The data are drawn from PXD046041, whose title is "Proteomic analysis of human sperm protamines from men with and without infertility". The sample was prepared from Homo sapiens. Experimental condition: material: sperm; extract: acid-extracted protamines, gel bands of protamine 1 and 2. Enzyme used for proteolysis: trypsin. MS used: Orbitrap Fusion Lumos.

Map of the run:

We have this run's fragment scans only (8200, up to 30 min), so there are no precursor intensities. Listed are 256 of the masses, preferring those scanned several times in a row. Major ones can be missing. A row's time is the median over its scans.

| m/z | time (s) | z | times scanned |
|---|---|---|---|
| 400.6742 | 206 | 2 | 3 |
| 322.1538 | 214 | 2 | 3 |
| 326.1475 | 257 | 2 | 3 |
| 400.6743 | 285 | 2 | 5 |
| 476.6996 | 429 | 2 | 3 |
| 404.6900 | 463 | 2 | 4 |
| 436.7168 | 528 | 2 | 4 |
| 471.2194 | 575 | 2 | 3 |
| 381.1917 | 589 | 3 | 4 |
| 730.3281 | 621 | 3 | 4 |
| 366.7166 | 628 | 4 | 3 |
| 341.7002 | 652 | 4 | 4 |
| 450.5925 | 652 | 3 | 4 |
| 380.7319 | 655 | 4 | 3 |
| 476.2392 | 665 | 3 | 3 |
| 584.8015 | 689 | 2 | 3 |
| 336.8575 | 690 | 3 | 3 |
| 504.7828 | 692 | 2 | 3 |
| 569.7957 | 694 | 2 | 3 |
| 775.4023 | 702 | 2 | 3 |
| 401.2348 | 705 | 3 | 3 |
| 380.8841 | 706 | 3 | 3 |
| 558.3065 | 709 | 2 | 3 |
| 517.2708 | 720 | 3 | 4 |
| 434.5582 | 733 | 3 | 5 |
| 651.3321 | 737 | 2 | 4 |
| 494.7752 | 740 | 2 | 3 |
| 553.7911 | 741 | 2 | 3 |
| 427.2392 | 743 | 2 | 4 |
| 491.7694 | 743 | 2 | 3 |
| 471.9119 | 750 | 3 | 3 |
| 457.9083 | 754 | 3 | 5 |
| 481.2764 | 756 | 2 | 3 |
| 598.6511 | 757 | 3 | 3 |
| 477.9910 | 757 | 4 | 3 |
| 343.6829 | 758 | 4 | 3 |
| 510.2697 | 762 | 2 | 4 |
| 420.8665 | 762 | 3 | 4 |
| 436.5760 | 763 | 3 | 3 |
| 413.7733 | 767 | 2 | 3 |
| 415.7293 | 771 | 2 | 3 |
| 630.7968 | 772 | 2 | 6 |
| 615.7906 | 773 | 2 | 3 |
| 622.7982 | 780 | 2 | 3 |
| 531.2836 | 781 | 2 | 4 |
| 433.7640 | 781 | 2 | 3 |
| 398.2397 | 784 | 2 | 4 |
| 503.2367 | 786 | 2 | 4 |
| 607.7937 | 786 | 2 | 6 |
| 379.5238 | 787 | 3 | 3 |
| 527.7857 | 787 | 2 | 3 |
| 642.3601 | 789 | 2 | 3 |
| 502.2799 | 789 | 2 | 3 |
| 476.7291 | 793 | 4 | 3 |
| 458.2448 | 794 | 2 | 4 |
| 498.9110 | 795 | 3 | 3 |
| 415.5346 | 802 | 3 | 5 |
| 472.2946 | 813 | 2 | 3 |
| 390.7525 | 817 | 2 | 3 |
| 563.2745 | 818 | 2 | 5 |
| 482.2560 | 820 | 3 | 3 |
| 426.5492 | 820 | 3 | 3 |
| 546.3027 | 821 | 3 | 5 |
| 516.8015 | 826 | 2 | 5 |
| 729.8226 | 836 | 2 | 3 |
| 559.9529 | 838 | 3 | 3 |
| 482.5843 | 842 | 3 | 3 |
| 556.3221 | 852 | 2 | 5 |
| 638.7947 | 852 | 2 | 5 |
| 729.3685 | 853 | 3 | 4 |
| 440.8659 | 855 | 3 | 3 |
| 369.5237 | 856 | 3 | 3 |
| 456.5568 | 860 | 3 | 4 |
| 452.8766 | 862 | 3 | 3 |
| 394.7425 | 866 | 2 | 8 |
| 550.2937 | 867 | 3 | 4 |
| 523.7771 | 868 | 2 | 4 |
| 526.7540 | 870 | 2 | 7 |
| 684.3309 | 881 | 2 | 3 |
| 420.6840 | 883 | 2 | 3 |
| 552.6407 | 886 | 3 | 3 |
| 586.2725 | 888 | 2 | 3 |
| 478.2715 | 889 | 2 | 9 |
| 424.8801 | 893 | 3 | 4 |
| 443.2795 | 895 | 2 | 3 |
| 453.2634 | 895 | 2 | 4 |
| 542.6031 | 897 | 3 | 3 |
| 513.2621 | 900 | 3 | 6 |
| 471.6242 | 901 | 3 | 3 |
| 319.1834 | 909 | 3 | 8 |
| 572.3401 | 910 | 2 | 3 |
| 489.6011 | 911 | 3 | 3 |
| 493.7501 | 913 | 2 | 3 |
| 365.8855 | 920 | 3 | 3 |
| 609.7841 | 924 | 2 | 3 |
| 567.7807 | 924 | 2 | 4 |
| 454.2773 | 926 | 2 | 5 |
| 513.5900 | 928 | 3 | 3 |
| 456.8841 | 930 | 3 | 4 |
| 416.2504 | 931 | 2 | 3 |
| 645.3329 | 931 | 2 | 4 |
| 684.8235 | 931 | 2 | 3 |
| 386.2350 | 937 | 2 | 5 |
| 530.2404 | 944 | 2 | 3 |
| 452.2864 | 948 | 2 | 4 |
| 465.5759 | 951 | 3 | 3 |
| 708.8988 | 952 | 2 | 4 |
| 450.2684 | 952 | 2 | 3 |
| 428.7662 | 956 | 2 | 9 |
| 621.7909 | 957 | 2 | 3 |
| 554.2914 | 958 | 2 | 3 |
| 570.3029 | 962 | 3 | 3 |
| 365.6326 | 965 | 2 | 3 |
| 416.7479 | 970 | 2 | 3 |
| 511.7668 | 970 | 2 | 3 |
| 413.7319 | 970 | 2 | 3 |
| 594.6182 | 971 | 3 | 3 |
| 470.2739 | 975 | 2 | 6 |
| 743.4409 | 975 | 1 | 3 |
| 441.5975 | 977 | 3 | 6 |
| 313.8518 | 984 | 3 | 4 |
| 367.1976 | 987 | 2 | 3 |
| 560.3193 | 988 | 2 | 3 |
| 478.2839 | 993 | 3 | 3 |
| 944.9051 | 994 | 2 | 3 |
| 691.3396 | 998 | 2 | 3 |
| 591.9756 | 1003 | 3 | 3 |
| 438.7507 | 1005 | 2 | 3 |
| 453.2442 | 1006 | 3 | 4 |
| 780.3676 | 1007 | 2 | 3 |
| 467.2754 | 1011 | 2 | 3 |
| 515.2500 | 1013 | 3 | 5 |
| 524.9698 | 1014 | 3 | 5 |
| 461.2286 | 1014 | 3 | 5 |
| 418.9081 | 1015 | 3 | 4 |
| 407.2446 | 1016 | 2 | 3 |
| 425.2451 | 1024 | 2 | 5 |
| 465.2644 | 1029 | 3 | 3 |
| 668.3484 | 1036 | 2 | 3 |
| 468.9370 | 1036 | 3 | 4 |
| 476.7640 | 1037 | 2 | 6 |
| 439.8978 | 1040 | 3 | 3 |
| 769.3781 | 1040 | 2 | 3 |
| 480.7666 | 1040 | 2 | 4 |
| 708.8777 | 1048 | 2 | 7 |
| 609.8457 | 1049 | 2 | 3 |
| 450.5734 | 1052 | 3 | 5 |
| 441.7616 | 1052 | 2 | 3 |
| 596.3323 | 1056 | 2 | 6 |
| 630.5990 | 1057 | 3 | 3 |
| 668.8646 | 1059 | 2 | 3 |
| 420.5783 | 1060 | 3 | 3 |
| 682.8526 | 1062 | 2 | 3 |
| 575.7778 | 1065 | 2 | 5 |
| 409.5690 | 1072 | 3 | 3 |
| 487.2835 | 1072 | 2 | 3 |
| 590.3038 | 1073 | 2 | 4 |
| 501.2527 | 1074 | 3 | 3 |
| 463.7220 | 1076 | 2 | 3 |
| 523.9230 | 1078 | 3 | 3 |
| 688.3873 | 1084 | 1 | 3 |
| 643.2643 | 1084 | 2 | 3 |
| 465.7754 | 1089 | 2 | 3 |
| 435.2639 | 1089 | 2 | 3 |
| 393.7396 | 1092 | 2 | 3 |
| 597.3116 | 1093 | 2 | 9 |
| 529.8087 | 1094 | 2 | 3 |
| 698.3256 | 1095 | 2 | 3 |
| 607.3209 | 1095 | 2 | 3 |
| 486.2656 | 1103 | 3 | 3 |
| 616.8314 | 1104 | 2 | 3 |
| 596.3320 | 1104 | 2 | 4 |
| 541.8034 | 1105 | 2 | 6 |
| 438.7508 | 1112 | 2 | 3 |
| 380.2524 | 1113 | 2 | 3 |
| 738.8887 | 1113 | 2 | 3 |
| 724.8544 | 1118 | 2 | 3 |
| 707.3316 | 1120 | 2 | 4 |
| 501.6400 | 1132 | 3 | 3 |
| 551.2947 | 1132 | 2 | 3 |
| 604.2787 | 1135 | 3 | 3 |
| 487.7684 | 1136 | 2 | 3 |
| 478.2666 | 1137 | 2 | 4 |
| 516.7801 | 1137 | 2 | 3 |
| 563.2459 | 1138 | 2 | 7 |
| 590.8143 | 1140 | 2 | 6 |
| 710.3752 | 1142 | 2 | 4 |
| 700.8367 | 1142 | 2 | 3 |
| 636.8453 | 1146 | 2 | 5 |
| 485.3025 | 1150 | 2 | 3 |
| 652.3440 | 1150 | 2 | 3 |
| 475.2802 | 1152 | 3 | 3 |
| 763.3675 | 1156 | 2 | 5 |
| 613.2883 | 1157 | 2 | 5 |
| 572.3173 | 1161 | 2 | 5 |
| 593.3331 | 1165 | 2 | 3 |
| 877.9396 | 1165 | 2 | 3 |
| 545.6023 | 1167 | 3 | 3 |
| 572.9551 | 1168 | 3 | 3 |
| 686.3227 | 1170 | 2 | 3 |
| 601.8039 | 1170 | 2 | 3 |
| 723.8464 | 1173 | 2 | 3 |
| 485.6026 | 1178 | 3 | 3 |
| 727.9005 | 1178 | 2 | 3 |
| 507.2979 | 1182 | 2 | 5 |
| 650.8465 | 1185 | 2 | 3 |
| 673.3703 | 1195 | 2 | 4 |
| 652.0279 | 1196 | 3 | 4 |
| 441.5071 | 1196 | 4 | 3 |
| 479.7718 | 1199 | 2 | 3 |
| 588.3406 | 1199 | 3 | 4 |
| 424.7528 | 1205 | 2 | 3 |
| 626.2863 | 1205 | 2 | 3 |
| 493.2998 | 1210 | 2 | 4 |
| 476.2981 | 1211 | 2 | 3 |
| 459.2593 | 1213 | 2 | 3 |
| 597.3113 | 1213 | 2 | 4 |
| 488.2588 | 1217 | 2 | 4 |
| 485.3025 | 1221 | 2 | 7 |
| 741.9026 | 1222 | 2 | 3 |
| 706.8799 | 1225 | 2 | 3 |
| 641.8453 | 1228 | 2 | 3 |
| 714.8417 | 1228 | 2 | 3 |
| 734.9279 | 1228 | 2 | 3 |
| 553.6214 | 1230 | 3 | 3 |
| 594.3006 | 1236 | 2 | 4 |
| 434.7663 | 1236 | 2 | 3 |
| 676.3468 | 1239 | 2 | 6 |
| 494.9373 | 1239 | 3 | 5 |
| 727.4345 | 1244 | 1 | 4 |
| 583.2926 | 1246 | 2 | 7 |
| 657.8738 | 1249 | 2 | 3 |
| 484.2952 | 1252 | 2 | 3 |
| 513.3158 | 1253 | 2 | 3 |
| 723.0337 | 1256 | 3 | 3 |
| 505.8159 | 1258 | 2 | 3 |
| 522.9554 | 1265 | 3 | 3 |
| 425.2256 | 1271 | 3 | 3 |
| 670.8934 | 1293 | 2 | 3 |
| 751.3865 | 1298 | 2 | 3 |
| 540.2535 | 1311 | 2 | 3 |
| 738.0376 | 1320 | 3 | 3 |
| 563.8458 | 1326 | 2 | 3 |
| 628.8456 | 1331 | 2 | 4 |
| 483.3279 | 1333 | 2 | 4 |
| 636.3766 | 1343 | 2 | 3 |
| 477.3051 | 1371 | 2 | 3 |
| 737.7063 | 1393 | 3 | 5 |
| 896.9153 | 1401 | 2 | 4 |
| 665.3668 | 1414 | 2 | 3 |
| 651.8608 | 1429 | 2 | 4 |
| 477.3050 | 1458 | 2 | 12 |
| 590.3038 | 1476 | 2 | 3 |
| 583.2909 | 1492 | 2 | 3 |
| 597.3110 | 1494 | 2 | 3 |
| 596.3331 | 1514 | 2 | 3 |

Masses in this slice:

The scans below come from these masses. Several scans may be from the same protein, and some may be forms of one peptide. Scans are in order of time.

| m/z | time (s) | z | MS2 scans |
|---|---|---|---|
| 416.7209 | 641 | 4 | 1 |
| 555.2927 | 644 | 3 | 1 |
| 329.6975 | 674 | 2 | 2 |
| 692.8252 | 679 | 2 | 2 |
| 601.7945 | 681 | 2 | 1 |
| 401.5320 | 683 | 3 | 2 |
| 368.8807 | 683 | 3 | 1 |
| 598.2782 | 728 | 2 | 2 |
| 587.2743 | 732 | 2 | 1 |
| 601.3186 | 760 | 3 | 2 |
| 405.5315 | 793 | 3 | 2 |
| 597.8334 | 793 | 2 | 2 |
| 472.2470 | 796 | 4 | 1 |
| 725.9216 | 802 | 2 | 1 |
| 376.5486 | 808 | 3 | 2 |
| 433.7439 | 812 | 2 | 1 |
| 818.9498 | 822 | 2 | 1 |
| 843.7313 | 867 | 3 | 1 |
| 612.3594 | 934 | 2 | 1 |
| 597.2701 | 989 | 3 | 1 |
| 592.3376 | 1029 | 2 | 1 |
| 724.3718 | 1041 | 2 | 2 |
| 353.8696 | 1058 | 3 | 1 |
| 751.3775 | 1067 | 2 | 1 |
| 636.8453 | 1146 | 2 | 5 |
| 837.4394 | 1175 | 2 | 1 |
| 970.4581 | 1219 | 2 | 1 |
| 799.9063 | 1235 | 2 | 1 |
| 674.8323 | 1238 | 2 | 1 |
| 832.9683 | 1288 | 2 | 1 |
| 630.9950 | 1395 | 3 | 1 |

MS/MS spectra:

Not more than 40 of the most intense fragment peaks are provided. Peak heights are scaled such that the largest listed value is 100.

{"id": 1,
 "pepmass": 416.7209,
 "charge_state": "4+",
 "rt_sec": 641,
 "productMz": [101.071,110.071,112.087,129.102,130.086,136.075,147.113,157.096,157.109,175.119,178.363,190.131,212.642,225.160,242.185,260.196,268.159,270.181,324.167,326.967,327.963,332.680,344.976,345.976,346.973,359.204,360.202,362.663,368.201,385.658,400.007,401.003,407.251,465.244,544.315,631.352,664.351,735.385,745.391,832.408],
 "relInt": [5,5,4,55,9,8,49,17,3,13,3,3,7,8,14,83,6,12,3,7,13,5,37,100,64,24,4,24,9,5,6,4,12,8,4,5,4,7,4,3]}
Ions assigned: 359.204 [y3], 175.119 [y1], 407.251 [b3], 368.201 [b6²⁺], 465.244 [y9²⁺], 735.385 [b6], 268.159 [b4²⁺], 110.071 [imm(H)], 101.071 [imm(Q)], 631.352 [y6], 332.680 [b5²⁺], 112.087 [imm(R-NH3)], 745.391 [y7], 544.315 [y5], 664.351 [b5], 157.109 [y1-H2O], 324.167 [b5-NH3²⁺]
ID: RLHQEAPSNSGKPSR
Conf.: very strong, 99%
Next best: none in contention
Protein: Uncharacterized protein SPEM3 (SPEM3, A0A1B0GUW6)

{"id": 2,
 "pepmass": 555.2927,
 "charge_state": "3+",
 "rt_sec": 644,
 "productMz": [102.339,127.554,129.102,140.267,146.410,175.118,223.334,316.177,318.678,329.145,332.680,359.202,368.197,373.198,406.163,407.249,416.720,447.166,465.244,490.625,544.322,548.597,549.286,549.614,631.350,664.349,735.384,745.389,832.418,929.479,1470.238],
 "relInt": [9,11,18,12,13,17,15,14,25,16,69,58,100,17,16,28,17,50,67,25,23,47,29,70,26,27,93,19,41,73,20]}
The same neutral mass as scan 1, at another charge and at about the same time. Recurring here: scan 1's b6, b6²⁺, y1, y3, y5, y6, y7 and y9²⁺.
Ions assigned: 368.197 [b6²⁺], 735.384 [b6], 929.479 [y9], 549.614 [precursor-NH3³⁺], 332.680 [b5²⁺], 465.244 [y9²⁺], 359.202 [y3], 832.418 [y8], 549.286 [precursor-H2O³⁺], 407.249 [b3], 664.349 [b5], 631.350 [y6], 544.322 [y5], 745.389 [y7], 373.198 [y7²⁺], 416.720 [b7²⁺], 175.118 [y1], 329.145 [internal QEA], 316.177 [y6²⁺]
ID: RLHQEAPSNSGKPSR
Conf.: very strong, 99%
Next best: none in contention
Protein: Uncharacterized protein SPEM3 (SPEM3, A0A1B0GUW6)

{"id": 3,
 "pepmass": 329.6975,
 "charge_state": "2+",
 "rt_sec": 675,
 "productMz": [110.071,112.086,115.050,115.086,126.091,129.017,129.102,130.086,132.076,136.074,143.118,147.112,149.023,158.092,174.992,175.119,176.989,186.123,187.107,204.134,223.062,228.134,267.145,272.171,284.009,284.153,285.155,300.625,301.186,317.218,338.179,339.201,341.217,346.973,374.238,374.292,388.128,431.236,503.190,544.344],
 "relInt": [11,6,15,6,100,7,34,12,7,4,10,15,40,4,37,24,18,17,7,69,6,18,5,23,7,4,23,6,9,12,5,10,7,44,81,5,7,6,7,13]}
Ions assigned: none made
ID: no confident match

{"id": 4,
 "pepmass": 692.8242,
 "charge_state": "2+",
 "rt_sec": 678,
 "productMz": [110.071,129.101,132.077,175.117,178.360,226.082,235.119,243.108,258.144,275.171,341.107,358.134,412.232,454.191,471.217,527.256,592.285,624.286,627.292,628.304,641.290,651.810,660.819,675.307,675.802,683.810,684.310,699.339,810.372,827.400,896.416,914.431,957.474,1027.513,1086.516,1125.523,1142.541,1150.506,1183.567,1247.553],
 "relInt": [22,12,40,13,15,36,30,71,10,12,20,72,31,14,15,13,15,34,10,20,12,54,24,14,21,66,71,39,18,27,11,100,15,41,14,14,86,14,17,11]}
Ions assigned: 914.431 [y8], 1142.541 [y10], 358.134 [b3], 684.310 [precursor-NH3²⁺], 243.108 [b2], 1027.513 [y9], 699.339 [y6], 226.082 [b2-NH3], 412.232 [y3], 827.400 [y7], 110.071 [imm(H)], 341.107 [b3-NH3], 628.304 [y5], 810.372 [y7-NH3], 471.217 [b4], 1125.523 [y10-NH3], 454.191 [b4-NH3], 527.256 [y4], 129.101 [y1-H2O], 275.171 [y2], 896.416 [y8-H2O], 627.292 [y11-NH3²⁺], 258.144 [y2-NH3]
ID: NQDLSQATDHQK
Conf.: very strong, 99%
Next best: none in contention
Protein: Uncharacterized protein SPEM3 (SPEM3, A0A1B0GUW6)

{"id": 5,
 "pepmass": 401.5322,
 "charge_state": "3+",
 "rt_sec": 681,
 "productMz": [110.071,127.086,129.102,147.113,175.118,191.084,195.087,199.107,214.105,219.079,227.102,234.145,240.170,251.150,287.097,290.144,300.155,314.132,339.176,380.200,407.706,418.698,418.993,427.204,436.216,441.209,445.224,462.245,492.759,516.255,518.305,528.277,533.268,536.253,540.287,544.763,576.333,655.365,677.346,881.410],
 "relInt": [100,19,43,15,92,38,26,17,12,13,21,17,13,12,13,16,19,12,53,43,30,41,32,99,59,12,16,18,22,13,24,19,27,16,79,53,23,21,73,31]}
Ions assigned: 110.071 [imm(H)], 427.204 [y3], 175.118 [y1], 540.287 [y4], 677.346 [y5], 436.216 [y7²⁺], 339.176 [y5²⁺], 380.200 [precursor-CH4SO³⁺], 191.084 [a2], 407.706 [y6²⁺], 195.087 [internal GH], 492.759 [y8²⁺], 528.277 [y9²⁺], 462.245 [b5-CH4SO], 290.144 [y2], 219.079 [b2], 214.105 [y3²⁺], 251.150 [internal HI]
ID: M[Oxidation]AIGHHIHDR
Conf.: very strong, 99%
Next best: none in contention
Protein: Myeloid leukemia factor 1 (MLF1, P58340)

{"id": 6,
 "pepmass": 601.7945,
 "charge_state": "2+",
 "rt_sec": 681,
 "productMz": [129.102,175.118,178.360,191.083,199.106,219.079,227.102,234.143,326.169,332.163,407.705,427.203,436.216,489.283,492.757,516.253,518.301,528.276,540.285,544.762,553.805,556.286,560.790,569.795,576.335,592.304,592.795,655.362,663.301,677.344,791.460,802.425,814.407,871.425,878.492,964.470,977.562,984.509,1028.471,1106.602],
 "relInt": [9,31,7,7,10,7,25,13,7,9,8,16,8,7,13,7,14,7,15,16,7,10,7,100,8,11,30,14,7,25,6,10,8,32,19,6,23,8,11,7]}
Same neutral mass as scan 5, at another charge and at about the same time. The peaks in common include scan 5's y1, y3, y4, y5, y6²⁺, y7²⁺, y8²⁺ and y9²⁺.
Ions assigned: 569.795 [precursor-CH4SO²⁺], 871.425 [y7], 175.118 [y1], 677.344 [y5], 427.203 [y3], 540.285 [y4], 492.757 [y8²⁺], 1028.471 [b9], 332.163 [b3], 814.407 [y6], 984.509 [y8], 436.216 [y7²⁺], 407.705 [y6²⁺], 528.276 [y9²⁺], 191.083 [a2], 219.079 [b2], 663.301 [b6], 964.470 [b9-CH4SO]
ID: M[Oxidation]AIGHHIHDR
Conf.: very strong, 99%
Next best: none in contention
Protein: Myeloid leukemia factor 1 (MLF1, P58340)
Likely co-fragmented peptide: PEVSSKGATISK, 2+, precursor 602.33. Ions: 227.102 [b2], 234.143 [y2], 326.169 [b3], 576.335 [y6], 791.460 [y8], 878.492 [y9], 977.562 [y10], 1106.602 [y11]

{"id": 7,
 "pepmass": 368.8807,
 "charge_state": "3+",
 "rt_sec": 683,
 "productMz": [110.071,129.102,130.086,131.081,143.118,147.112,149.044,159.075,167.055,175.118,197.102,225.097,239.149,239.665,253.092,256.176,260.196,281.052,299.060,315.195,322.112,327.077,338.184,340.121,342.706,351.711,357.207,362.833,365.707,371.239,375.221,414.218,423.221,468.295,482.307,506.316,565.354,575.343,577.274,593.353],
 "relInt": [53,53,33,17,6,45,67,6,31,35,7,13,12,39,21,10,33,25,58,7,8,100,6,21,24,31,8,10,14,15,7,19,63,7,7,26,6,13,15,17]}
Ions assigned: 423.221 [b7²⁺], 129.102 [y1-H2O], 110.071 [imm(H)], 147.112 [y1], 130.086 [y1-NH3], 260.196 [y2], 506.316 [b4], 340.121 [internal SHD], 414.218 [b7-H2O²⁺], 593.353 [b5], 365.707 [b6²⁺], 575.343 [b5-H2O], 239.149 [b2-NH3], 256.176 [b2], 322.112 [internal SHD-H2O], 375.221 [y3], 565.354 [a5]
ID: VRLHSHDIK
Conf.: very strong, 99%
Next best: none in contention
Protein: Stromal cell-derived factor 2-like protein 1 (SDF2L1, Q9HCN8)

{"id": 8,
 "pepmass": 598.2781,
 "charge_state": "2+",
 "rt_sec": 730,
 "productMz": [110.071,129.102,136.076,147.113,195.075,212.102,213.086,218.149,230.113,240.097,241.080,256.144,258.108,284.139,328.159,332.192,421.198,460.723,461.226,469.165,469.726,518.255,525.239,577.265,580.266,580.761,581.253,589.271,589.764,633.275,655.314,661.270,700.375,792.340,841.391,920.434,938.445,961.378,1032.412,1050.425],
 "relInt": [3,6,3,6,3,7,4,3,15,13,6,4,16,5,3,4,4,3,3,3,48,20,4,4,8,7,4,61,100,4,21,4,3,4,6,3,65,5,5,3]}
Ions assigned: 589.764 [precursor-NH3²⁺], 938.445 [y8], 589.271 [precursor-H2O²⁺], 469.726 [y8²⁺], 655.314 [y6], 518.255 [y5], 258.108 [b2], 230.113 [a2], 240.097 [b2-H2O], 147.113 [y1], 841.391 [y7], 129.102 [y1-H2O], 241.080 [b2-NH3], 1032.412 [b9-NH3], 961.378 [b8-NH3], 284.139 [internal PW], 525.239 [y9-H2O²⁺], 421.198 [y7²⁺], 661.270 [b5-NH3], 332.192 [y3], 256.144 [internal PW-CO], 920.434 [y8-H2O], 110.071 [imm(H)], 461.226 [y8-H2O²⁺ isotope], 328.159 [y6²⁺], 218.149 [y2], 460.723 [y8-H2O²⁺]
ID: QEPWHGENAK
Conf.: very strong, 99%
Next best: none in contention
Protein: Semenogelin-1 (SEMG1, P04279)

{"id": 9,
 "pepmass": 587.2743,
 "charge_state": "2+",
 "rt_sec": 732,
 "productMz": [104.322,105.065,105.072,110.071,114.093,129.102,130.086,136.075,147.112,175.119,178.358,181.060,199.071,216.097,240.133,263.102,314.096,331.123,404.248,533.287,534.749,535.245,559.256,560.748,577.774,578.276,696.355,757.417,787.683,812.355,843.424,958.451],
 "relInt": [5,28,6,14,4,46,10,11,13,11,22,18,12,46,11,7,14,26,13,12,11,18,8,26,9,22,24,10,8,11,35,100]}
Ions assigned: 958.451 [y7], 216.097 [b2], 129.102 [y1-H2O], 843.424 [y6], 331.123 [b3], 696.355 [y5], 535.245 [y8-NH3²⁺], 314.096 [b3-NH3], 147.112 [y1], 404.248 [y3], 199.071 [b2-NH3], 533.287 [y4], 534.749 [y8-H2O²⁺], 136.075 [imm(Y)], 130.086 [y1-NH3], 263.102 [internal DF]
ID: SQDFYEKEK
Conf.: very strong, 99%
Next best: none in contention
Protein: NADH dehydrogenase [ubiquinone] 1 alpha subcomplex assembly factor 2 (NDUFAF2, Q8N183)

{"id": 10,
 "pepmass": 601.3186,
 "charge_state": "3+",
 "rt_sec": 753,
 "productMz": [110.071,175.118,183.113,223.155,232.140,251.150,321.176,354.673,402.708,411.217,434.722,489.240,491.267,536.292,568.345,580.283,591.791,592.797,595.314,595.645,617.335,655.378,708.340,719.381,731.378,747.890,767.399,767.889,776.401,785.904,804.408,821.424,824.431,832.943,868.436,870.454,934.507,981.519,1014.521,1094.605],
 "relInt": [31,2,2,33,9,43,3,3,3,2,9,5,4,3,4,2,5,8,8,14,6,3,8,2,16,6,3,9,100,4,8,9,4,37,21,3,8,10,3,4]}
Ions assigned: 776.401 [y14²⁺], 251.150 [b2], 832.943 [y15²⁺], 223.155 [a2], 110.071 [imm(H)], 868.436 [y7], 731.378 [y6], 595.645 [precursor-NH3³⁺], 981.519 [y8], 232.140 [y2], 767.889 [y14-NH3²⁺], 821.424 [b8], 434.722 [y7²⁺], 595.314 [precursor-H2O³⁺], 934.507 [b9], 708.340 [b7], 617.335 [y5], 747.890 [y13²⁺], 489.240 [y4], 824.431 [y15-NH3²⁺], 785.904 [b14²⁺], 1094.605 [y9], 491.267 [y8²⁺], 767.399 [y14-H2O²⁺], 354.673 [b7²⁺], 536.292 [b10²⁺], 411.217 [b8²⁺], 580.283 [b6], 175.118 [y1], 719.381 [y12²⁺]
ID: HLGGSQQLLHNKQEGR
Conf.: very strong, 99%
Next best: none in contention
Protein: Semenogelin-1 (SEMG1, P04279)

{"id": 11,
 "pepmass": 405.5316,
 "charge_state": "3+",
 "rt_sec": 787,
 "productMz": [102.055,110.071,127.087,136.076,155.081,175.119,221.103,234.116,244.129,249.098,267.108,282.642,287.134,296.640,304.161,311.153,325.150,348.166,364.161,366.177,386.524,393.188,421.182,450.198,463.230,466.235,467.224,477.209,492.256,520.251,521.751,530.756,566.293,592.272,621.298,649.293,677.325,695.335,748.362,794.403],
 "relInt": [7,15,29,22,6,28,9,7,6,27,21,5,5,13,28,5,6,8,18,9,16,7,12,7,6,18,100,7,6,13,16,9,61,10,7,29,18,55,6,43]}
Ions assigned: 127.087 [a2], 175.119 [y1], 466.235 [y9²⁺], 521.751 [y10-H2O²⁺], 386.524 [y11³⁺], 530.756 [y10²⁺], 102.055 [imm(E)], 155.081 [b2]
ID: GPEATGVMPEAR
Conf.: weak, 55%
Next best: none in contention
Protein: EH domain-binding protein 1-like protein 1 (EHBP1L1, Q8N3D4), if the peptide is right

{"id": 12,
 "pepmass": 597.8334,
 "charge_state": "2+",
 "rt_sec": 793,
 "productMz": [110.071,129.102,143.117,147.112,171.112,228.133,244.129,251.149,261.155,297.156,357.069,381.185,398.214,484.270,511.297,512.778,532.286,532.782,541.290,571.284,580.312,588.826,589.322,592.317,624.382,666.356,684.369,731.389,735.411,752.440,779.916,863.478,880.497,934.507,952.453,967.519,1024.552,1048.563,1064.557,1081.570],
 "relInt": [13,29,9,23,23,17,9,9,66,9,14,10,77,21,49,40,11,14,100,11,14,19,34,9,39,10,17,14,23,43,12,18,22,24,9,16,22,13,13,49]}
Ions assigned: 541.290 [y10²⁺], 398.214 [y3], 261.155 [y2], 1081.570 [y10], 511.297 [y4], 752.440 [y6], 512.778 [y9²⁺], 624.382 [y5], 589.322 [precursor-NH3²⁺], 129.102 [y1-H2O], 934.507 [b9], 147.112 [y1], 171.112 [b2], 735.411 [y6-NH3], 880.497 [y7], 1024.552 [y9], 484.270 [y8²⁺], 588.826 [precursor-H2O²⁺], 863.478 [y7-NH3], 684.369 [b7], 228.133 [b3], 532.782 [y10-NH3²⁺], 110.071 [imm(H)], 532.286 [y10-H2O²⁺], 571.284 [b6], 381.185 [y3-NH3], 666.356 [b7-H2O], 143.117 [a2], 297.156 [b4-H2O], 244.129 [y2-NH3], 251.149 [internal LH]
ID: LGGSQQLLHNK
Conf.: very strong, 99%
Next best: none in contention
Protein: Semenogelin-1 (SEMG1, P04279)

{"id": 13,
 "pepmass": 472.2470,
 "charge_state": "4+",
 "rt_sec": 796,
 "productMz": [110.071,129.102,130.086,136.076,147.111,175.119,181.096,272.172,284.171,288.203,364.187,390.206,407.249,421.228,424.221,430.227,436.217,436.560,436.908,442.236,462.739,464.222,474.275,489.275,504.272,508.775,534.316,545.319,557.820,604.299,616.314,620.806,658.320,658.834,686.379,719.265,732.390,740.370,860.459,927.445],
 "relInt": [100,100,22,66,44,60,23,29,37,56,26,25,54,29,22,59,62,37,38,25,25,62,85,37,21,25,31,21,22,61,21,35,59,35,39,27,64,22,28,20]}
Ions assigned: 110.071 [imm(H)], 136.076 [imm(Y)], 732.390 [y6], 464.222 [b8²⁺], 604.299 [y5], 175.119 [y1], 430.227 [internal KDVS], 407.249 [b3], 489.275 [y4], 658.834 [y12²⁺], 860.459 [y7], 390.206 [y3], 508.775 [y9²⁺], 740.370 [y13²⁺], 927.445 [b8]
ID: RLHYGENGVQKDVSQR
Conf.: very strong, 99%
Next best: none in contention
Protein: Semenogelin-1 (SEMG1, P04279)

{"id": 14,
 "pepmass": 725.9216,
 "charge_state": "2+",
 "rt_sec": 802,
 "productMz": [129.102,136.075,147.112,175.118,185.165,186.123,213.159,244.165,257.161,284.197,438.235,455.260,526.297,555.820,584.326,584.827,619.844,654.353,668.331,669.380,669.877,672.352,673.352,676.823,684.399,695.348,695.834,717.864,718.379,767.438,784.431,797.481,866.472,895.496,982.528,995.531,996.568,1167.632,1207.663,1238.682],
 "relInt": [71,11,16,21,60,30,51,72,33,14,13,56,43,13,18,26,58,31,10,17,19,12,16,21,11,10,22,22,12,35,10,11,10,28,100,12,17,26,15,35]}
Ions assigned: 982.528 [y9], 244.165 [y2], 129.102 [y1-H2O], 185.165 [a2], 619.844 [y12²⁺], 455.260 [y4], 213.159 [b2], 526.297 [y5], 1238.682 [y12], 767.438 [y7], 257.161 [internal AGK], 654.353 [y6], 186.123 [internal GK], 895.496 [y8], 1167.632 [y11], 669.877 [y13²⁺ isotope], 584.326 [y11²⁺], 669.380 [y13²⁺], 147.112 [y1], 1207.663 [b12], 284.197 [b3], 555.820 [y10²⁺], 438.235 [y4-NH3], 797.481 [b8], 684.399 [b7]
ID: LVAGKSQIQAPNPK
Conf.: very strong, 99%
Next best: none in contention
Protein: Semenogelin-1 (SEMG1, P04279)

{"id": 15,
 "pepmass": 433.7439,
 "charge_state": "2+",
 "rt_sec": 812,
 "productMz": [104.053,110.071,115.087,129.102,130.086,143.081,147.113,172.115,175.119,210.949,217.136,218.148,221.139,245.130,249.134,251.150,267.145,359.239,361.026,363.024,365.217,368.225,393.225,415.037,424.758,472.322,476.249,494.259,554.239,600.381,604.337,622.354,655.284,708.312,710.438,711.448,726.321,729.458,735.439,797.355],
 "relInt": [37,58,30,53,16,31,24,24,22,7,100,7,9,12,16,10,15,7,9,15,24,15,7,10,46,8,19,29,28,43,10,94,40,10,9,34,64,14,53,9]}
Ions assigned: 217.136 [a2], 622.354 [y5], 129.102 [y1-H2O], 735.439 [y6], 104.053 [imm(M)], 494.259 [y4], 147.113 [y1], 365.217 [y3], 476.249 [y4-H2O], 130.086 [y1-NH3], 368.225 [y6²⁺], 245.130 [b2], 218.148 [y2]
ID: MLKEFAK
Conf.: very strong, 99%
Next best: none in contention
Protein: Ropporin-1A (ROPN1, Q9HAT0) (or a close relative)

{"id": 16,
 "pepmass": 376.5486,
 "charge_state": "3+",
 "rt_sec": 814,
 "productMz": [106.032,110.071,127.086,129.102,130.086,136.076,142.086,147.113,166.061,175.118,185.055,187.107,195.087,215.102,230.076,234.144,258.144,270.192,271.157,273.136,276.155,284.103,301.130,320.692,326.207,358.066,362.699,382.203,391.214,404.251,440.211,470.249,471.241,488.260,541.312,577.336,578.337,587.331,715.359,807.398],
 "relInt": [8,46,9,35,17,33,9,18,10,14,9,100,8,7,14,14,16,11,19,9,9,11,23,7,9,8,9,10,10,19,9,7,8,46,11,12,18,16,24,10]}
Ions assigned: 488.260 [b3], 110.071 [imm(H)], 129.102 [y1-H2O], 404.251 [y4], 271.157 [y5²⁺], 147.113 [y1], 130.086 [y1-NH3], 587.331 [b4], 258.144 [internal GLS], 234.144 [y2], 541.312 [y5], 270.192 [b2], 382.203 [b6-H2O²⁺], 391.214 [b6²⁺], 362.699 [b5²⁺], 127.086 [b2-NH3²⁺], 195.087 [internal HG], 471.241 [b3-NH3], 470.249 [b3-H2O], 320.692 [y6²⁺]
ID: RLW[Dioxidation]VHGLSK
Conf.: strong, 90%
Next best: none in contention
Protein: Semenogelin-1 (SEMG1, P04279) (or a close relative)

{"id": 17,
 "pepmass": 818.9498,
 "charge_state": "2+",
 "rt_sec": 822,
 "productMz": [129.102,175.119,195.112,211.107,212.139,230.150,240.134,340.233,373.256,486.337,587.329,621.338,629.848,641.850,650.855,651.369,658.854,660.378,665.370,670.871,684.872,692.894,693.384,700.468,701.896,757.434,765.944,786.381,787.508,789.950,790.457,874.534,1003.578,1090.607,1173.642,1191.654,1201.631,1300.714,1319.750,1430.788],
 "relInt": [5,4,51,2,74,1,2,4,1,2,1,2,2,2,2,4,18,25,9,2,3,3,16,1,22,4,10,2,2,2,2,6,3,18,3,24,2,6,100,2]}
Ions assigned: 701.896 [y13-H2O²⁺], 175.119 [y1], 629.848 [b12-NH3²⁺]
ID: KSPVKLEPSPPDVSR via the M+1 peak
Conf.: very weak, 25%
Next best: none in contention
Protein: Protein PROCA1 (PROCA1, Q8NCQ7), if the peptide is right

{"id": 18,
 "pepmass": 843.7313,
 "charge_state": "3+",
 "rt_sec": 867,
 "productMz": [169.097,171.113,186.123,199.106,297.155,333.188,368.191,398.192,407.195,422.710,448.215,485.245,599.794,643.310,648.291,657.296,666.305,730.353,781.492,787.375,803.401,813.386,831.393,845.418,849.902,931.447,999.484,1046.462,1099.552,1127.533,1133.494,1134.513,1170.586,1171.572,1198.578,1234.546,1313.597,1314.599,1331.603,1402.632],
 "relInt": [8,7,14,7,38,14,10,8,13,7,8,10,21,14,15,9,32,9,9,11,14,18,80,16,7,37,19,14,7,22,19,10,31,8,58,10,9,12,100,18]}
Ions assigned: 1331.603 [y13], 831.393 [b9], 1198.578 [b13], 297.155 [internal PAQ], 931.447 [y9], 666.305 [y13²⁺], 1170.586 [a13], 1127.533 [b12], 599.794 [b13²⁺], 1133.494 [y11], 999.484 [b11], 1402.632 [y14], 813.386 [b9-H2O], 648.291 [y6], 333.188 [y3], 803.401 [a9], 643.310 [b7], 1046.462 [y10], 407.195 [b9-H2O²⁺], 1314.599 [y13-NH3], 485.245 [b5], 1234.546 [y12], 368.191 [internal PAQA], 1134.513 [b24²⁺], 1313.597 [y13-H2O], 730.353 [b8], 657.296 [y13-H2O²⁺], 169.097 [internal PA], 448.215 [y4], 849.902 [y17²⁺], 199.106 [internal TP], 422.710 [y8²⁺], 171.113 [internal VA], 1099.552 [a12]
ID: RDAAASASTPAQAPTSDSPVAEDASR
Conf.: very strong, 99%
Next best: none in contention
Protein: FAD-linked sulfhydryl oxidase ALR (GFER, P55789)

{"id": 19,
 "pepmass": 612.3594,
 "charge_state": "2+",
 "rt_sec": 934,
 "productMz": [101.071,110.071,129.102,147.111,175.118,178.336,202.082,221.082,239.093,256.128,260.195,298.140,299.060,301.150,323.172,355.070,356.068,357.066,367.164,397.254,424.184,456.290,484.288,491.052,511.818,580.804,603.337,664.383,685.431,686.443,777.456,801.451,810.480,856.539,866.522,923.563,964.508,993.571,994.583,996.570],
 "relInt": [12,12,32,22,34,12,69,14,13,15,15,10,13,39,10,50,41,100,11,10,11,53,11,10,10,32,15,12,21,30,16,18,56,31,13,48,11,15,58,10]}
Ions assigned: 202.082 [b2], 810.480 [y7], 923.563 [y8], 301.150 [b3], 129.102 [y1-H2O], 147.111 [y1], 260.195 [y2], 110.071 [imm(H)], 964.508 [b9], 397.254 [y3], 511.818 [y9²⁺]
ID: SNVLGDKLHIK
Conf.: very strong, 99%
Next best: none in contention
Protein: Myeloid leukemia factor 1 (MLF1, P58340)

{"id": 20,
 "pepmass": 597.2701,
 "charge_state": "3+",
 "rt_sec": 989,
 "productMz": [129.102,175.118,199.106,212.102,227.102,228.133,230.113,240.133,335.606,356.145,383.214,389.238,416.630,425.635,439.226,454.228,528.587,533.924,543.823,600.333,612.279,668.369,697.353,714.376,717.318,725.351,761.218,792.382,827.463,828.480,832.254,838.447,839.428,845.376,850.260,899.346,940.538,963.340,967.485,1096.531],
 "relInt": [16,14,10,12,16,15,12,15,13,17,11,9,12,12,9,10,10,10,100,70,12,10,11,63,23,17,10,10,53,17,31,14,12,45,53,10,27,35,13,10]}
Ions assigned: 600.333 [y5], 714.376 [y6], 827.463 [y7], 850.260 [b7], 963.340 [b8], 832.254 [b7-H2O], 940.538 [y8], 129.102 [y1-H2O], 228.133 [internal LN], 212.102 [internal NP], 425.635 [b7²⁺], 416.630 [b7-H2O²⁺], 697.353 [y6-NH3], 454.228 [internal PNLE], 899.346 [b8-CH4SO], 761.218 [b6-H2O], 439.226 [internal LNPN], 389.238 [y3]
ID: C[Carbamidomethyl]HM[Oxidation]SC[Carbamidomethyl]SALLNPNLEK
Conf.: strong, 90%
Next best: none in contention
Protein: Lysozyme-like protein 4 (LYZL4, Q96KX0)

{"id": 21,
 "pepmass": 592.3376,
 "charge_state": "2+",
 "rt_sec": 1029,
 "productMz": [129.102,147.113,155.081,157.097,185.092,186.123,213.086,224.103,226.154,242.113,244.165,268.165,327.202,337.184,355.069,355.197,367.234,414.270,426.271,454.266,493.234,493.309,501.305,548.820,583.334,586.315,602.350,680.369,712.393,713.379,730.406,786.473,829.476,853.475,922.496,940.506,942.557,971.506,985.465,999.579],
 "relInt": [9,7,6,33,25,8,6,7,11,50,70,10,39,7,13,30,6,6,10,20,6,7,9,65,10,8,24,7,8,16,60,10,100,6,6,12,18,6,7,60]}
Ions assigned: 829.476 [y8], 244.165 [y2], 548.820 [y11²⁺], 999.579 [y10], 730.406 [y7], 242.113 [b3], 327.202 [a4], 157.097 [a2], 355.197 [b4], 185.092 [b2], 602.350 [y6], 454.266 [b5], 942.557 [y9], 713.379 [y7-NH3], 940.506 [b10], 226.154 [y2-H2O], 268.165 [internal PGL], 583.334 [precursor-H2O²⁺], 426.271 [a5], 129.102 [y1-H2O], 501.305 [y5], 712.393 [y7-H2O], 337.184 [b4-H2O], 224.103 [b3-H2O], 147.113 [y1], 922.496 [b10-H2O], 155.081 [internal PG], 414.270 [y4], 367.234 [internal PGLV]
ID: SPGLVQTSGLPK
Conf.: very strong, 99%
Next best: none in contention
Protein: Uncharacterized protein SPEM3 (SPEM3, A0A1B0GUW6)

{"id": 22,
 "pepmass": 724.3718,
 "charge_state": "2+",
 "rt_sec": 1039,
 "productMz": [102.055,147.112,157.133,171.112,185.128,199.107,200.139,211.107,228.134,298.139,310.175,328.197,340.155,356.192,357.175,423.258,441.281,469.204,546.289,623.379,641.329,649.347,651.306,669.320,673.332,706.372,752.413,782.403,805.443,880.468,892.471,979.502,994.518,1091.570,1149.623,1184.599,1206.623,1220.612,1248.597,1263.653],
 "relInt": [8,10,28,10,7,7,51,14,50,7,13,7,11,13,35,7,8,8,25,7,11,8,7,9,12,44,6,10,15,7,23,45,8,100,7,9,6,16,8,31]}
Ions assigned: 1091.570 [y9], 200.139 [a2], 228.134 [b2], 357.175 [b3], 546.289 [y9²⁺], 1220.612 [y10], 211.107 [b2-NH3], 310.175 [y2], 147.112 [y1], 669.320 [internal PNQETV], 994.518 [y8], 102.055 [imm(E)], 469.204 [internal EPNQ], 423.258 [y3], 623.379 [y5], 880.468 [y7], 752.413 [y6]
ID: NLEPNQETVIYK
Conf.: very strong, 99%
Next best: none in contention
Protein: Uncharacterized protein SPEM3 (SPEM3, A0A1B0GUW6)
Likely co-fragmented peptide: AIGGGLSSVGGGSSTIK, 2+, precursor 724.39. Ions: 185.128 [b2], 356.192 [b5], 649.347 [y7], 706.372 [y8], 805.443 [y9], 892.471 [y10], 979.502 [y11], 1206.623 [y14], 1263.653 [y15]

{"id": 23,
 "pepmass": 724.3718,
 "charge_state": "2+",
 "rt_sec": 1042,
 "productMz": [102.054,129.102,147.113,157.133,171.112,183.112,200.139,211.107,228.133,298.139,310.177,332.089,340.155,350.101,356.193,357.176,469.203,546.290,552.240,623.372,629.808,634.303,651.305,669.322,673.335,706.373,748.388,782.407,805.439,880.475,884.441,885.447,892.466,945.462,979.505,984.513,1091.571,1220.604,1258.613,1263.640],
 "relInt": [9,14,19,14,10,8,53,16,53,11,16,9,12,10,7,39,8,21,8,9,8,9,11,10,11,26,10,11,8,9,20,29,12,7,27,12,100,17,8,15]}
The same precursor as scan 22 and at about the same time. The peaks in common include that scan's b3, y1, y2, y5, y7, y9, y9²⁺ and y10.
Ions assigned: 1091.571 [y9], 200.139 [a2], 228.133 [b2], 357.176 [b3], 546.290 [y9²⁺], 147.113 [y1], 1220.604 [y10], 211.107 [b2-NH3], 310.177 [y2], 129.102 [y1-H2O], 669.322 [internal PNQETV], 102.054 [imm(E)], 623.372 [y5], 880.475 [y7], 469.203 [internal EPNQ]
ID: NLEPNQETVIYK
Conf.: very strong, 99%
Next best: none in contention
Protein: Uncharacterized protein SPEM3 (SPEM3, A0A1B0GUW6)
Likely co-fragmented peptide: AIGGGLSSVGGGSSTIK, 2+, precursor 724.39. Ions: 356.193 [b5], 706.373 [y8], 805.439 [y9], 892.466 [y10], 979.505 [y11]

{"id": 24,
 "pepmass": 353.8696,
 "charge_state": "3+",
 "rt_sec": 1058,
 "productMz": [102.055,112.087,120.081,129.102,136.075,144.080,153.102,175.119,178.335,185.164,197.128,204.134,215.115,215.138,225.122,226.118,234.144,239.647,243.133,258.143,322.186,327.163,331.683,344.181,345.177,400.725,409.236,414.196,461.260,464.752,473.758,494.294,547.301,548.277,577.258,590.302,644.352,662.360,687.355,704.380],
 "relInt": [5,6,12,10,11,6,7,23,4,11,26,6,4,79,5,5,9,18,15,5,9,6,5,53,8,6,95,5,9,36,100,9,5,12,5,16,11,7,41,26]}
Ions assigned: 473.758 [y7²⁺], 409.236 [y6²⁺], 215.138 [a2], 344.181 [y5-NH3²⁺], 687.355 [y5-NH3], 464.752 [y7-H2O²⁺], 704.380 [y5], 175.119 [y1], 239.647 [y3²⁺], 590.302 [y4-NH3], 243.133 [b2], 120.081 [imm(F)], 322.186 [y2], 461.260 [y3-NH3], 400.725 [y6-NH3²⁺], 112.087 [imm(R-NH3)], 225.122 [b2-H2O], 102.055 [imm(E)]
ID: IELPERFR
Conf.: very strong, 99%
Next best: none in contention
Protein: Ciliary microtubule inner protein 1 (CIMIP1, Q9H1P6)

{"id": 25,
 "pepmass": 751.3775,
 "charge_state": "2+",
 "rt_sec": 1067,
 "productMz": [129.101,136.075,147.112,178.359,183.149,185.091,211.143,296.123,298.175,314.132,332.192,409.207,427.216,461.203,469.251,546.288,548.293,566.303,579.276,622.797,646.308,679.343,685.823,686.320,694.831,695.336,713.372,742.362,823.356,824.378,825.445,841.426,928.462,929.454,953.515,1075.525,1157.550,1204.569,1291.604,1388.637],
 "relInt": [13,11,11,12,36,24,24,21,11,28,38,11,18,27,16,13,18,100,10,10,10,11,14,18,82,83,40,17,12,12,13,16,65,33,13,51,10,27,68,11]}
Ions assigned: 566.303 [y5], 695.336 [y12²⁺ isotope], 694.831 [y12²⁺], 1291.604 [y11], 928.462 [y8], 1075.525 [y9], 713.372 [y6], 332.192 [y3], 183.149 [a2], 314.132 [internal PSE], 461.203 [internal PSEF], 1204.569 [y10], 211.143 [b2], 185.091 [internal PS], 296.123 [internal PSE-H2O], 686.320 [y12-NH3²⁺], 427.216 [b4], 742.362 [precursor-H2O²⁺], 469.251 [y4], 841.426 [y7], 685.823 [y12-H2O²⁺], 129.101 [y1-H2O], 298.175 [b3], 147.112 [y1], 409.207 [b4-H2O], 1388.637 [y12], 646.308 [y11²⁺]
ID: LPSEFSQFPHGQK
Conf.: very strong, 99%
Next best: none in contention
Protein: Semenogelin-1 (SEMG1, P04279)

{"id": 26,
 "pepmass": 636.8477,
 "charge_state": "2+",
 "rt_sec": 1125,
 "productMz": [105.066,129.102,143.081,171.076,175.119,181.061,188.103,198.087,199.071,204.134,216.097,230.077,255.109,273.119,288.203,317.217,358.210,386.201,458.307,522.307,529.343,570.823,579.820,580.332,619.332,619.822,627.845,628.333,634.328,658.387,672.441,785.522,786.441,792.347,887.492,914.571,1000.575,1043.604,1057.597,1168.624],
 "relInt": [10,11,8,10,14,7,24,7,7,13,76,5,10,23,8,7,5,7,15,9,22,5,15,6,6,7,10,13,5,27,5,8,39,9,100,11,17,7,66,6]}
Ions assigned: 887.492 [y8], 216.097 [b2], 1057.597 [y10], 786.441 [y7], 658.387 [y6], 188.103 [a2], 273.119 [b3], 529.343 [y5], 1000.575 [y9], 579.820 [y11²⁺], 458.307 [y4], 175.119 [y1], 628.333 [precursor-NH3²⁺], 255.109 [b3-H2O], 627.845 [precursor-H2O²⁺], 288.203 [y2], 198.087 [b2-H2O], 386.201 [b4], 199.071 [b2-NH3], 358.210 [a4], 570.823 [y11-H2O²⁺]
ID: NTGLTQEAGILR
Conf.: very strong, 99%
Next best: none in contention
Protein: Uncharacterized protein SPEM3 (SPEM3, A0A1B0GUW6)

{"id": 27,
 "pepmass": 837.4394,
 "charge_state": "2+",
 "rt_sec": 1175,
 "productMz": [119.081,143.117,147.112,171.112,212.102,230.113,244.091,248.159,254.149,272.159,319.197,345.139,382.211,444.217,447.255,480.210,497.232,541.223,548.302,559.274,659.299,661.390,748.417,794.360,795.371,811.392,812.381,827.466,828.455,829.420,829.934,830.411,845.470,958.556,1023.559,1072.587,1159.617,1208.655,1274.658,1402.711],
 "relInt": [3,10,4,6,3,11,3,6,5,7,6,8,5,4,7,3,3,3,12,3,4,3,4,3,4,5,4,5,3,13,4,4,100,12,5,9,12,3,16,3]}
Ions assigned: 845.470 [y8], 1274.658 [y12], 958.556 [y9], 548.302 [y5], 1159.617 [y11], 230.113 [internal TQ], 143.117 [a2], 1072.587 [y10], 345.139 [internal TQD], 447.255 [y4], 272.159 [b3], 171.112 [b2], 248.159 [y2], 319.197 [y3], 254.149 [b3-H2O], 827.466 [y8-H2O], 382.211 [b4-H2O], 811.392 [b8-H2O], 812.381 [b8-NH3], 748.417 [y7], 147.112 [y1], 1402.711 [y13], 497.232 [b5-H2O], 212.102 [internal TQ-H2O], 661.390 [y6], 244.091 [internal QD]
ID: GLTQDSNLPSLTQATK
Conf.: very strong, 99%
Next best: none in contention
Protein: Uncharacterized protein SPEM3 (SPEM3, A0A1B0GUW6)

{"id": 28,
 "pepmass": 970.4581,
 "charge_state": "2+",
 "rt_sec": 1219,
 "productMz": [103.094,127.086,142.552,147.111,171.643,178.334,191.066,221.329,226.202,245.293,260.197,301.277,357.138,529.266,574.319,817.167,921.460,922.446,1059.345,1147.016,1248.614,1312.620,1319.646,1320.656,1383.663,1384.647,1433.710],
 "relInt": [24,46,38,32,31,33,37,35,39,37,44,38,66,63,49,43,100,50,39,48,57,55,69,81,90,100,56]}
Ions assigned: 921.460 [y8], 1383.663 [y12], 357.138 [b4], 1248.614 [y11-CH4SO], 1312.620 [y11], 574.319 [y5], 127.086 [a2], 260.197 [y2], 147.111 [y1]
ID: GPSDSIANNYSLM[Oxidation]AQDLK
Conf.: strong, 90%
Next best: none in contention
Protein: Dynein axonemal heavy chain 3 (DNAH3, Q8TD57)

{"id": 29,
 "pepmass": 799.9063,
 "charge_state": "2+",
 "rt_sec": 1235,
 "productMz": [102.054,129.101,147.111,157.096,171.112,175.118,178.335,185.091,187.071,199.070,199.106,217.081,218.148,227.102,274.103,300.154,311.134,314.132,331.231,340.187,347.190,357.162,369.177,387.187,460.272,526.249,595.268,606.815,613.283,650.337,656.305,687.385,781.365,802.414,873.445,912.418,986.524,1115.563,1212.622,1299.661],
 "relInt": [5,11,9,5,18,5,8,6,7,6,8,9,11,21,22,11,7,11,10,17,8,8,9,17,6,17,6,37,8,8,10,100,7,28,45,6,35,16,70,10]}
Ions assigned: 687.385 [y6], 1212.622 [y11], 873.445 [y8], 606.815 [y11²⁺], 986.524 [y9], 802.414 [y7], 274.103 [internal GES], 227.102 [internal PE], 171.112 [b2], 387.187 [b4], 340.187 [internal PEL], 526.249 [internal PELAD], 1115.563 [y10], 218.148 [y2], 300.154 [b3], 314.132 [internal ESP], 129.101 [y1-H2O], 1299.661 [y12], 331.231 [y3], 147.111 [y1], 369.177 [b4-H2O], 217.081 [internal ES], 199.106 [internal PE-CO], 650.337 [y12²⁺], 613.283 [b6], 187.071 [internal GE], 595.268 [b6-H2O], 185.091 [internal SP], 199.070 [internal ES-H2O], 912.418 [b9], 157.096 [internal SP-CO], 102.054 [imm(E)]
ID: LGESPELADPC[Carbamidomethyl]VLAK
Conf.: very strong, 99%
Next best: none in contention
Protein: Sperm acrosome developmental regulator (SPACDR, Q8IZ16)

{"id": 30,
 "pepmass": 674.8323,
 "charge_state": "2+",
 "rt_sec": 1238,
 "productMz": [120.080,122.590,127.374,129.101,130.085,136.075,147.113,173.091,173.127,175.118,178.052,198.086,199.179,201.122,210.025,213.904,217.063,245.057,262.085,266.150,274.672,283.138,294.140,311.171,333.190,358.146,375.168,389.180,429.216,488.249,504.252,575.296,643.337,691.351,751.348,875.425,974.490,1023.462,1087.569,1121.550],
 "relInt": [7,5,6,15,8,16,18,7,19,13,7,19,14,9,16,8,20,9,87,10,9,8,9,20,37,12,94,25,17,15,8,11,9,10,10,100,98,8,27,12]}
Ions assigned: 875.425 [y7], 974.490 [y8], 375.168 [b3], 262.085 [b2], 333.190 [y2], 1087.569 [y9], 311.171 [b3-CH4SO], 198.086 [b2-CH4SO], 147.113 [y1], 129.101 [y1-H2O], 358.146 [b3-NH3], 245.057 [b2-NH3], 130.085 [y1-NH3]
ID: M[Oxidation]NLVGQDEIWK
Conf.: very strong, 99%
Next best: none in contention
Protein: Ciliary microtubule inner protein 1 (CIMIP1, Q9H1P6)

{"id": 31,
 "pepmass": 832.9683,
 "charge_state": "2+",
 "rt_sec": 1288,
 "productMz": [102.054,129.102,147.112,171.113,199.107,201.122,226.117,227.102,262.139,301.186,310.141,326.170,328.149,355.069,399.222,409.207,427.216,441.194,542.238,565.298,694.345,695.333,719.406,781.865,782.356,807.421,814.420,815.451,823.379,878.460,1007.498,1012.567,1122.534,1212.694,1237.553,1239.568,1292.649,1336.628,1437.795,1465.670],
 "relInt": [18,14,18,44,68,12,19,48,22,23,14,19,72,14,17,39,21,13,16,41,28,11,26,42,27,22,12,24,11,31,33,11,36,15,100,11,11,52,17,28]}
Ions assigned: 719.406 [y14²⁺], 301.186 [y3], 147.112 [y1], 1437.795 [y14], 1212.694 [y12], 129.102 [y1-H2O], 1012.567 [y10]
ID: VQPQSLLQASLQAPGK
Conf.: strong, 90%
Next best: none in contention
Protein: Protein STPG3 (STPG3, Q8N7X2)

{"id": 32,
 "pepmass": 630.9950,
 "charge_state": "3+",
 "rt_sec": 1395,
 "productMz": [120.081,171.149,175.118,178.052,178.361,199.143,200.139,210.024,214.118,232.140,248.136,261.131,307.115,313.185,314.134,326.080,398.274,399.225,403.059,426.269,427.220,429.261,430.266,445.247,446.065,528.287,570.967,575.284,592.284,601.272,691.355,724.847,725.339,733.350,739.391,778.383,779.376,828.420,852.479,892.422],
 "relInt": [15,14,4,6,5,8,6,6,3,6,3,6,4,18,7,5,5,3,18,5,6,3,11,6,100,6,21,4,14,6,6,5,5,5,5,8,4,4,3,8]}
Ions assigned: 313.185 [b3], 120.081 [imm(F)], 592.284 [y5], 171.149 [a2], 778.383 [y7], 892.422 [y8], 199.143 [b2], 314.134 [internal PTD], 691.355 [y6], 528.287 [y5-CH4SO], 445.247 [y4], 232.140 [y2], 739.391 [b7], 426.269 [b4], 733.350 [y13²⁺], 398.274 [a4], 724.847 [y13-NH3²⁺], 175.118 [y1], 852.479 [b8]
ID: VVNLPTDLFNSVM[Oxidation]NVGR
Conf.: very strong, 99%
Next best: none in contention
Protein: Ropporin-1A (ROPN1, Q9HAT0) (or a close relative)

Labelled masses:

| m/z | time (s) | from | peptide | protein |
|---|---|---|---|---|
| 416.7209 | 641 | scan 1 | RLHQEAPSNSGKPSR | SPEM3 |
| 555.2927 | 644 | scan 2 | RLHQEAPSNSGKPSR | SPEM3 |
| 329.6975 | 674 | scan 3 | not assigned | - |
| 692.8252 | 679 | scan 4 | NQDLSQATDHQK | SPEM3 |
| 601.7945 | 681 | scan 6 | M[Oxidation]AIGHHIHDR | MLF1 |
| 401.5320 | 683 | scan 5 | M[Oxidation]AIGHHIHDR | MLF1 |
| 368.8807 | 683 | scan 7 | VRLHSHDIK | SDF2L1 |
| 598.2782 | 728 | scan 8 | QEPWHGENAK | SEMG1 |
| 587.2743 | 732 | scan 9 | SQDFYEKEK | NDUFAF2 |
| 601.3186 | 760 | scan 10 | HLGGSQQLLHNKQEGR | SEMG1 |
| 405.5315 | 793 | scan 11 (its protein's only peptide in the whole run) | GPEATGVMPEAR (uncertain) | EHBP1L1, if the peptide is right (rests on one peptide) |
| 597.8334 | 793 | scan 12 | LGGSQQLLHNK | SEMG1 |
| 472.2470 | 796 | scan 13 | RLHYGENGVQKDVSQR | SEMG1 |
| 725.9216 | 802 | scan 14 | LVAGKSQIQAPNPK | SEMG1 |
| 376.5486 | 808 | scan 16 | RLW[Dioxidation]VHGLSK | SEMG1 (or a close relative) |
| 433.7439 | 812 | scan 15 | MLKEFAK | ROPN1 (or a close relative) |
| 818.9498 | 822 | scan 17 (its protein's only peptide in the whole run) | KSPVKLEPSPPDVSR via the M+1 peak (only a guess) | PROCA1, if the peptide is right (rests on one peptide) |
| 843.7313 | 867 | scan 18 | RDAAASASTPAQAPTSDSPVAEDASR | GFER |
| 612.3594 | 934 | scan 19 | SNVLGDKLHIK | MLF1 |
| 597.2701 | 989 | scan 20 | C[Carbamidomethyl]HM[Oxidation]SC[Carbamidomethyl]SALLNPNLEK | LYZL4 |
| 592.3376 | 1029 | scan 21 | SPGLVQTSGLPK | SPEM3 |
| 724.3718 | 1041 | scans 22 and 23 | NLEPNQETVIYK | SPEM3 |
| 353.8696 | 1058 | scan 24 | IELPERFR | CIMIP1 |
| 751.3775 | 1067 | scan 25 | LPSEFSQFPHGQK | SEMG1 |
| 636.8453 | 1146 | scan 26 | NTGLTQEAGILR | SPEM3 |
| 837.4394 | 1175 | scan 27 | GLTQDSNLPSLTQATK | SPEM3 |
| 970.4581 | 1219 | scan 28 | GPSDSIANNYSLM[Oxidation]AQDLK | DNAH3 |
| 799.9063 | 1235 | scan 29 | LGESPELADPC[Carbamidomethyl]VLAK | SPACDR |
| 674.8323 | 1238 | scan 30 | M[Oxidation]NLVGQDEIWK | CIMIP1 |
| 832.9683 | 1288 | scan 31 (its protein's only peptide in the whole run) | VQPQSLLQASLQAPGK | STPG3 (rests on one peptide) |
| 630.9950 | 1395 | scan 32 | VVNLPTDLFNSVM[Oxidation]NVGR | ROPN1 (or a close relative) |

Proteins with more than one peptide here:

- Scans 1, 2, 4, 21, 22, 23, 26 and 27: 6 peptides of Uncharacterized protein SPEM3 (SPEM3, A0A1B0GUW6). These scans cover residues 761-772, 809-832, 893-904, 931-946 and 1176-1190 of its 1196 residues.
- Scans 5, 6 and 19: 2 peptides of Myeloid leukemia factor 1 (MLF1, P58340). These scans cover residues 154-163 and 249-259 of its 268 residues.
- Scans 8, 10, 12, 13, 14, 16 and 25: 7 peptides of Semenogelin-1 (SEMG1, P04279). These scans cover residues 32-44, 99-114, 165-173, 357-372 and 381-404 of its 462 residues. 1 of the peptides could also come from a close relative.
- Scans 15 and 32: 2 peptides of Ropporin-1A (ROPN1, Q9HAT0). These scans cover residues 17-23 and 96-112 of its 212 residues. Each could also come from a close relative.
- Scans 24 and 30: 2 peptides of Ciliary microtubule inner protein 1 (CIMIP1, Q9H1P6). These scans cover residues 14-24 and 65-72 of its 137 residues.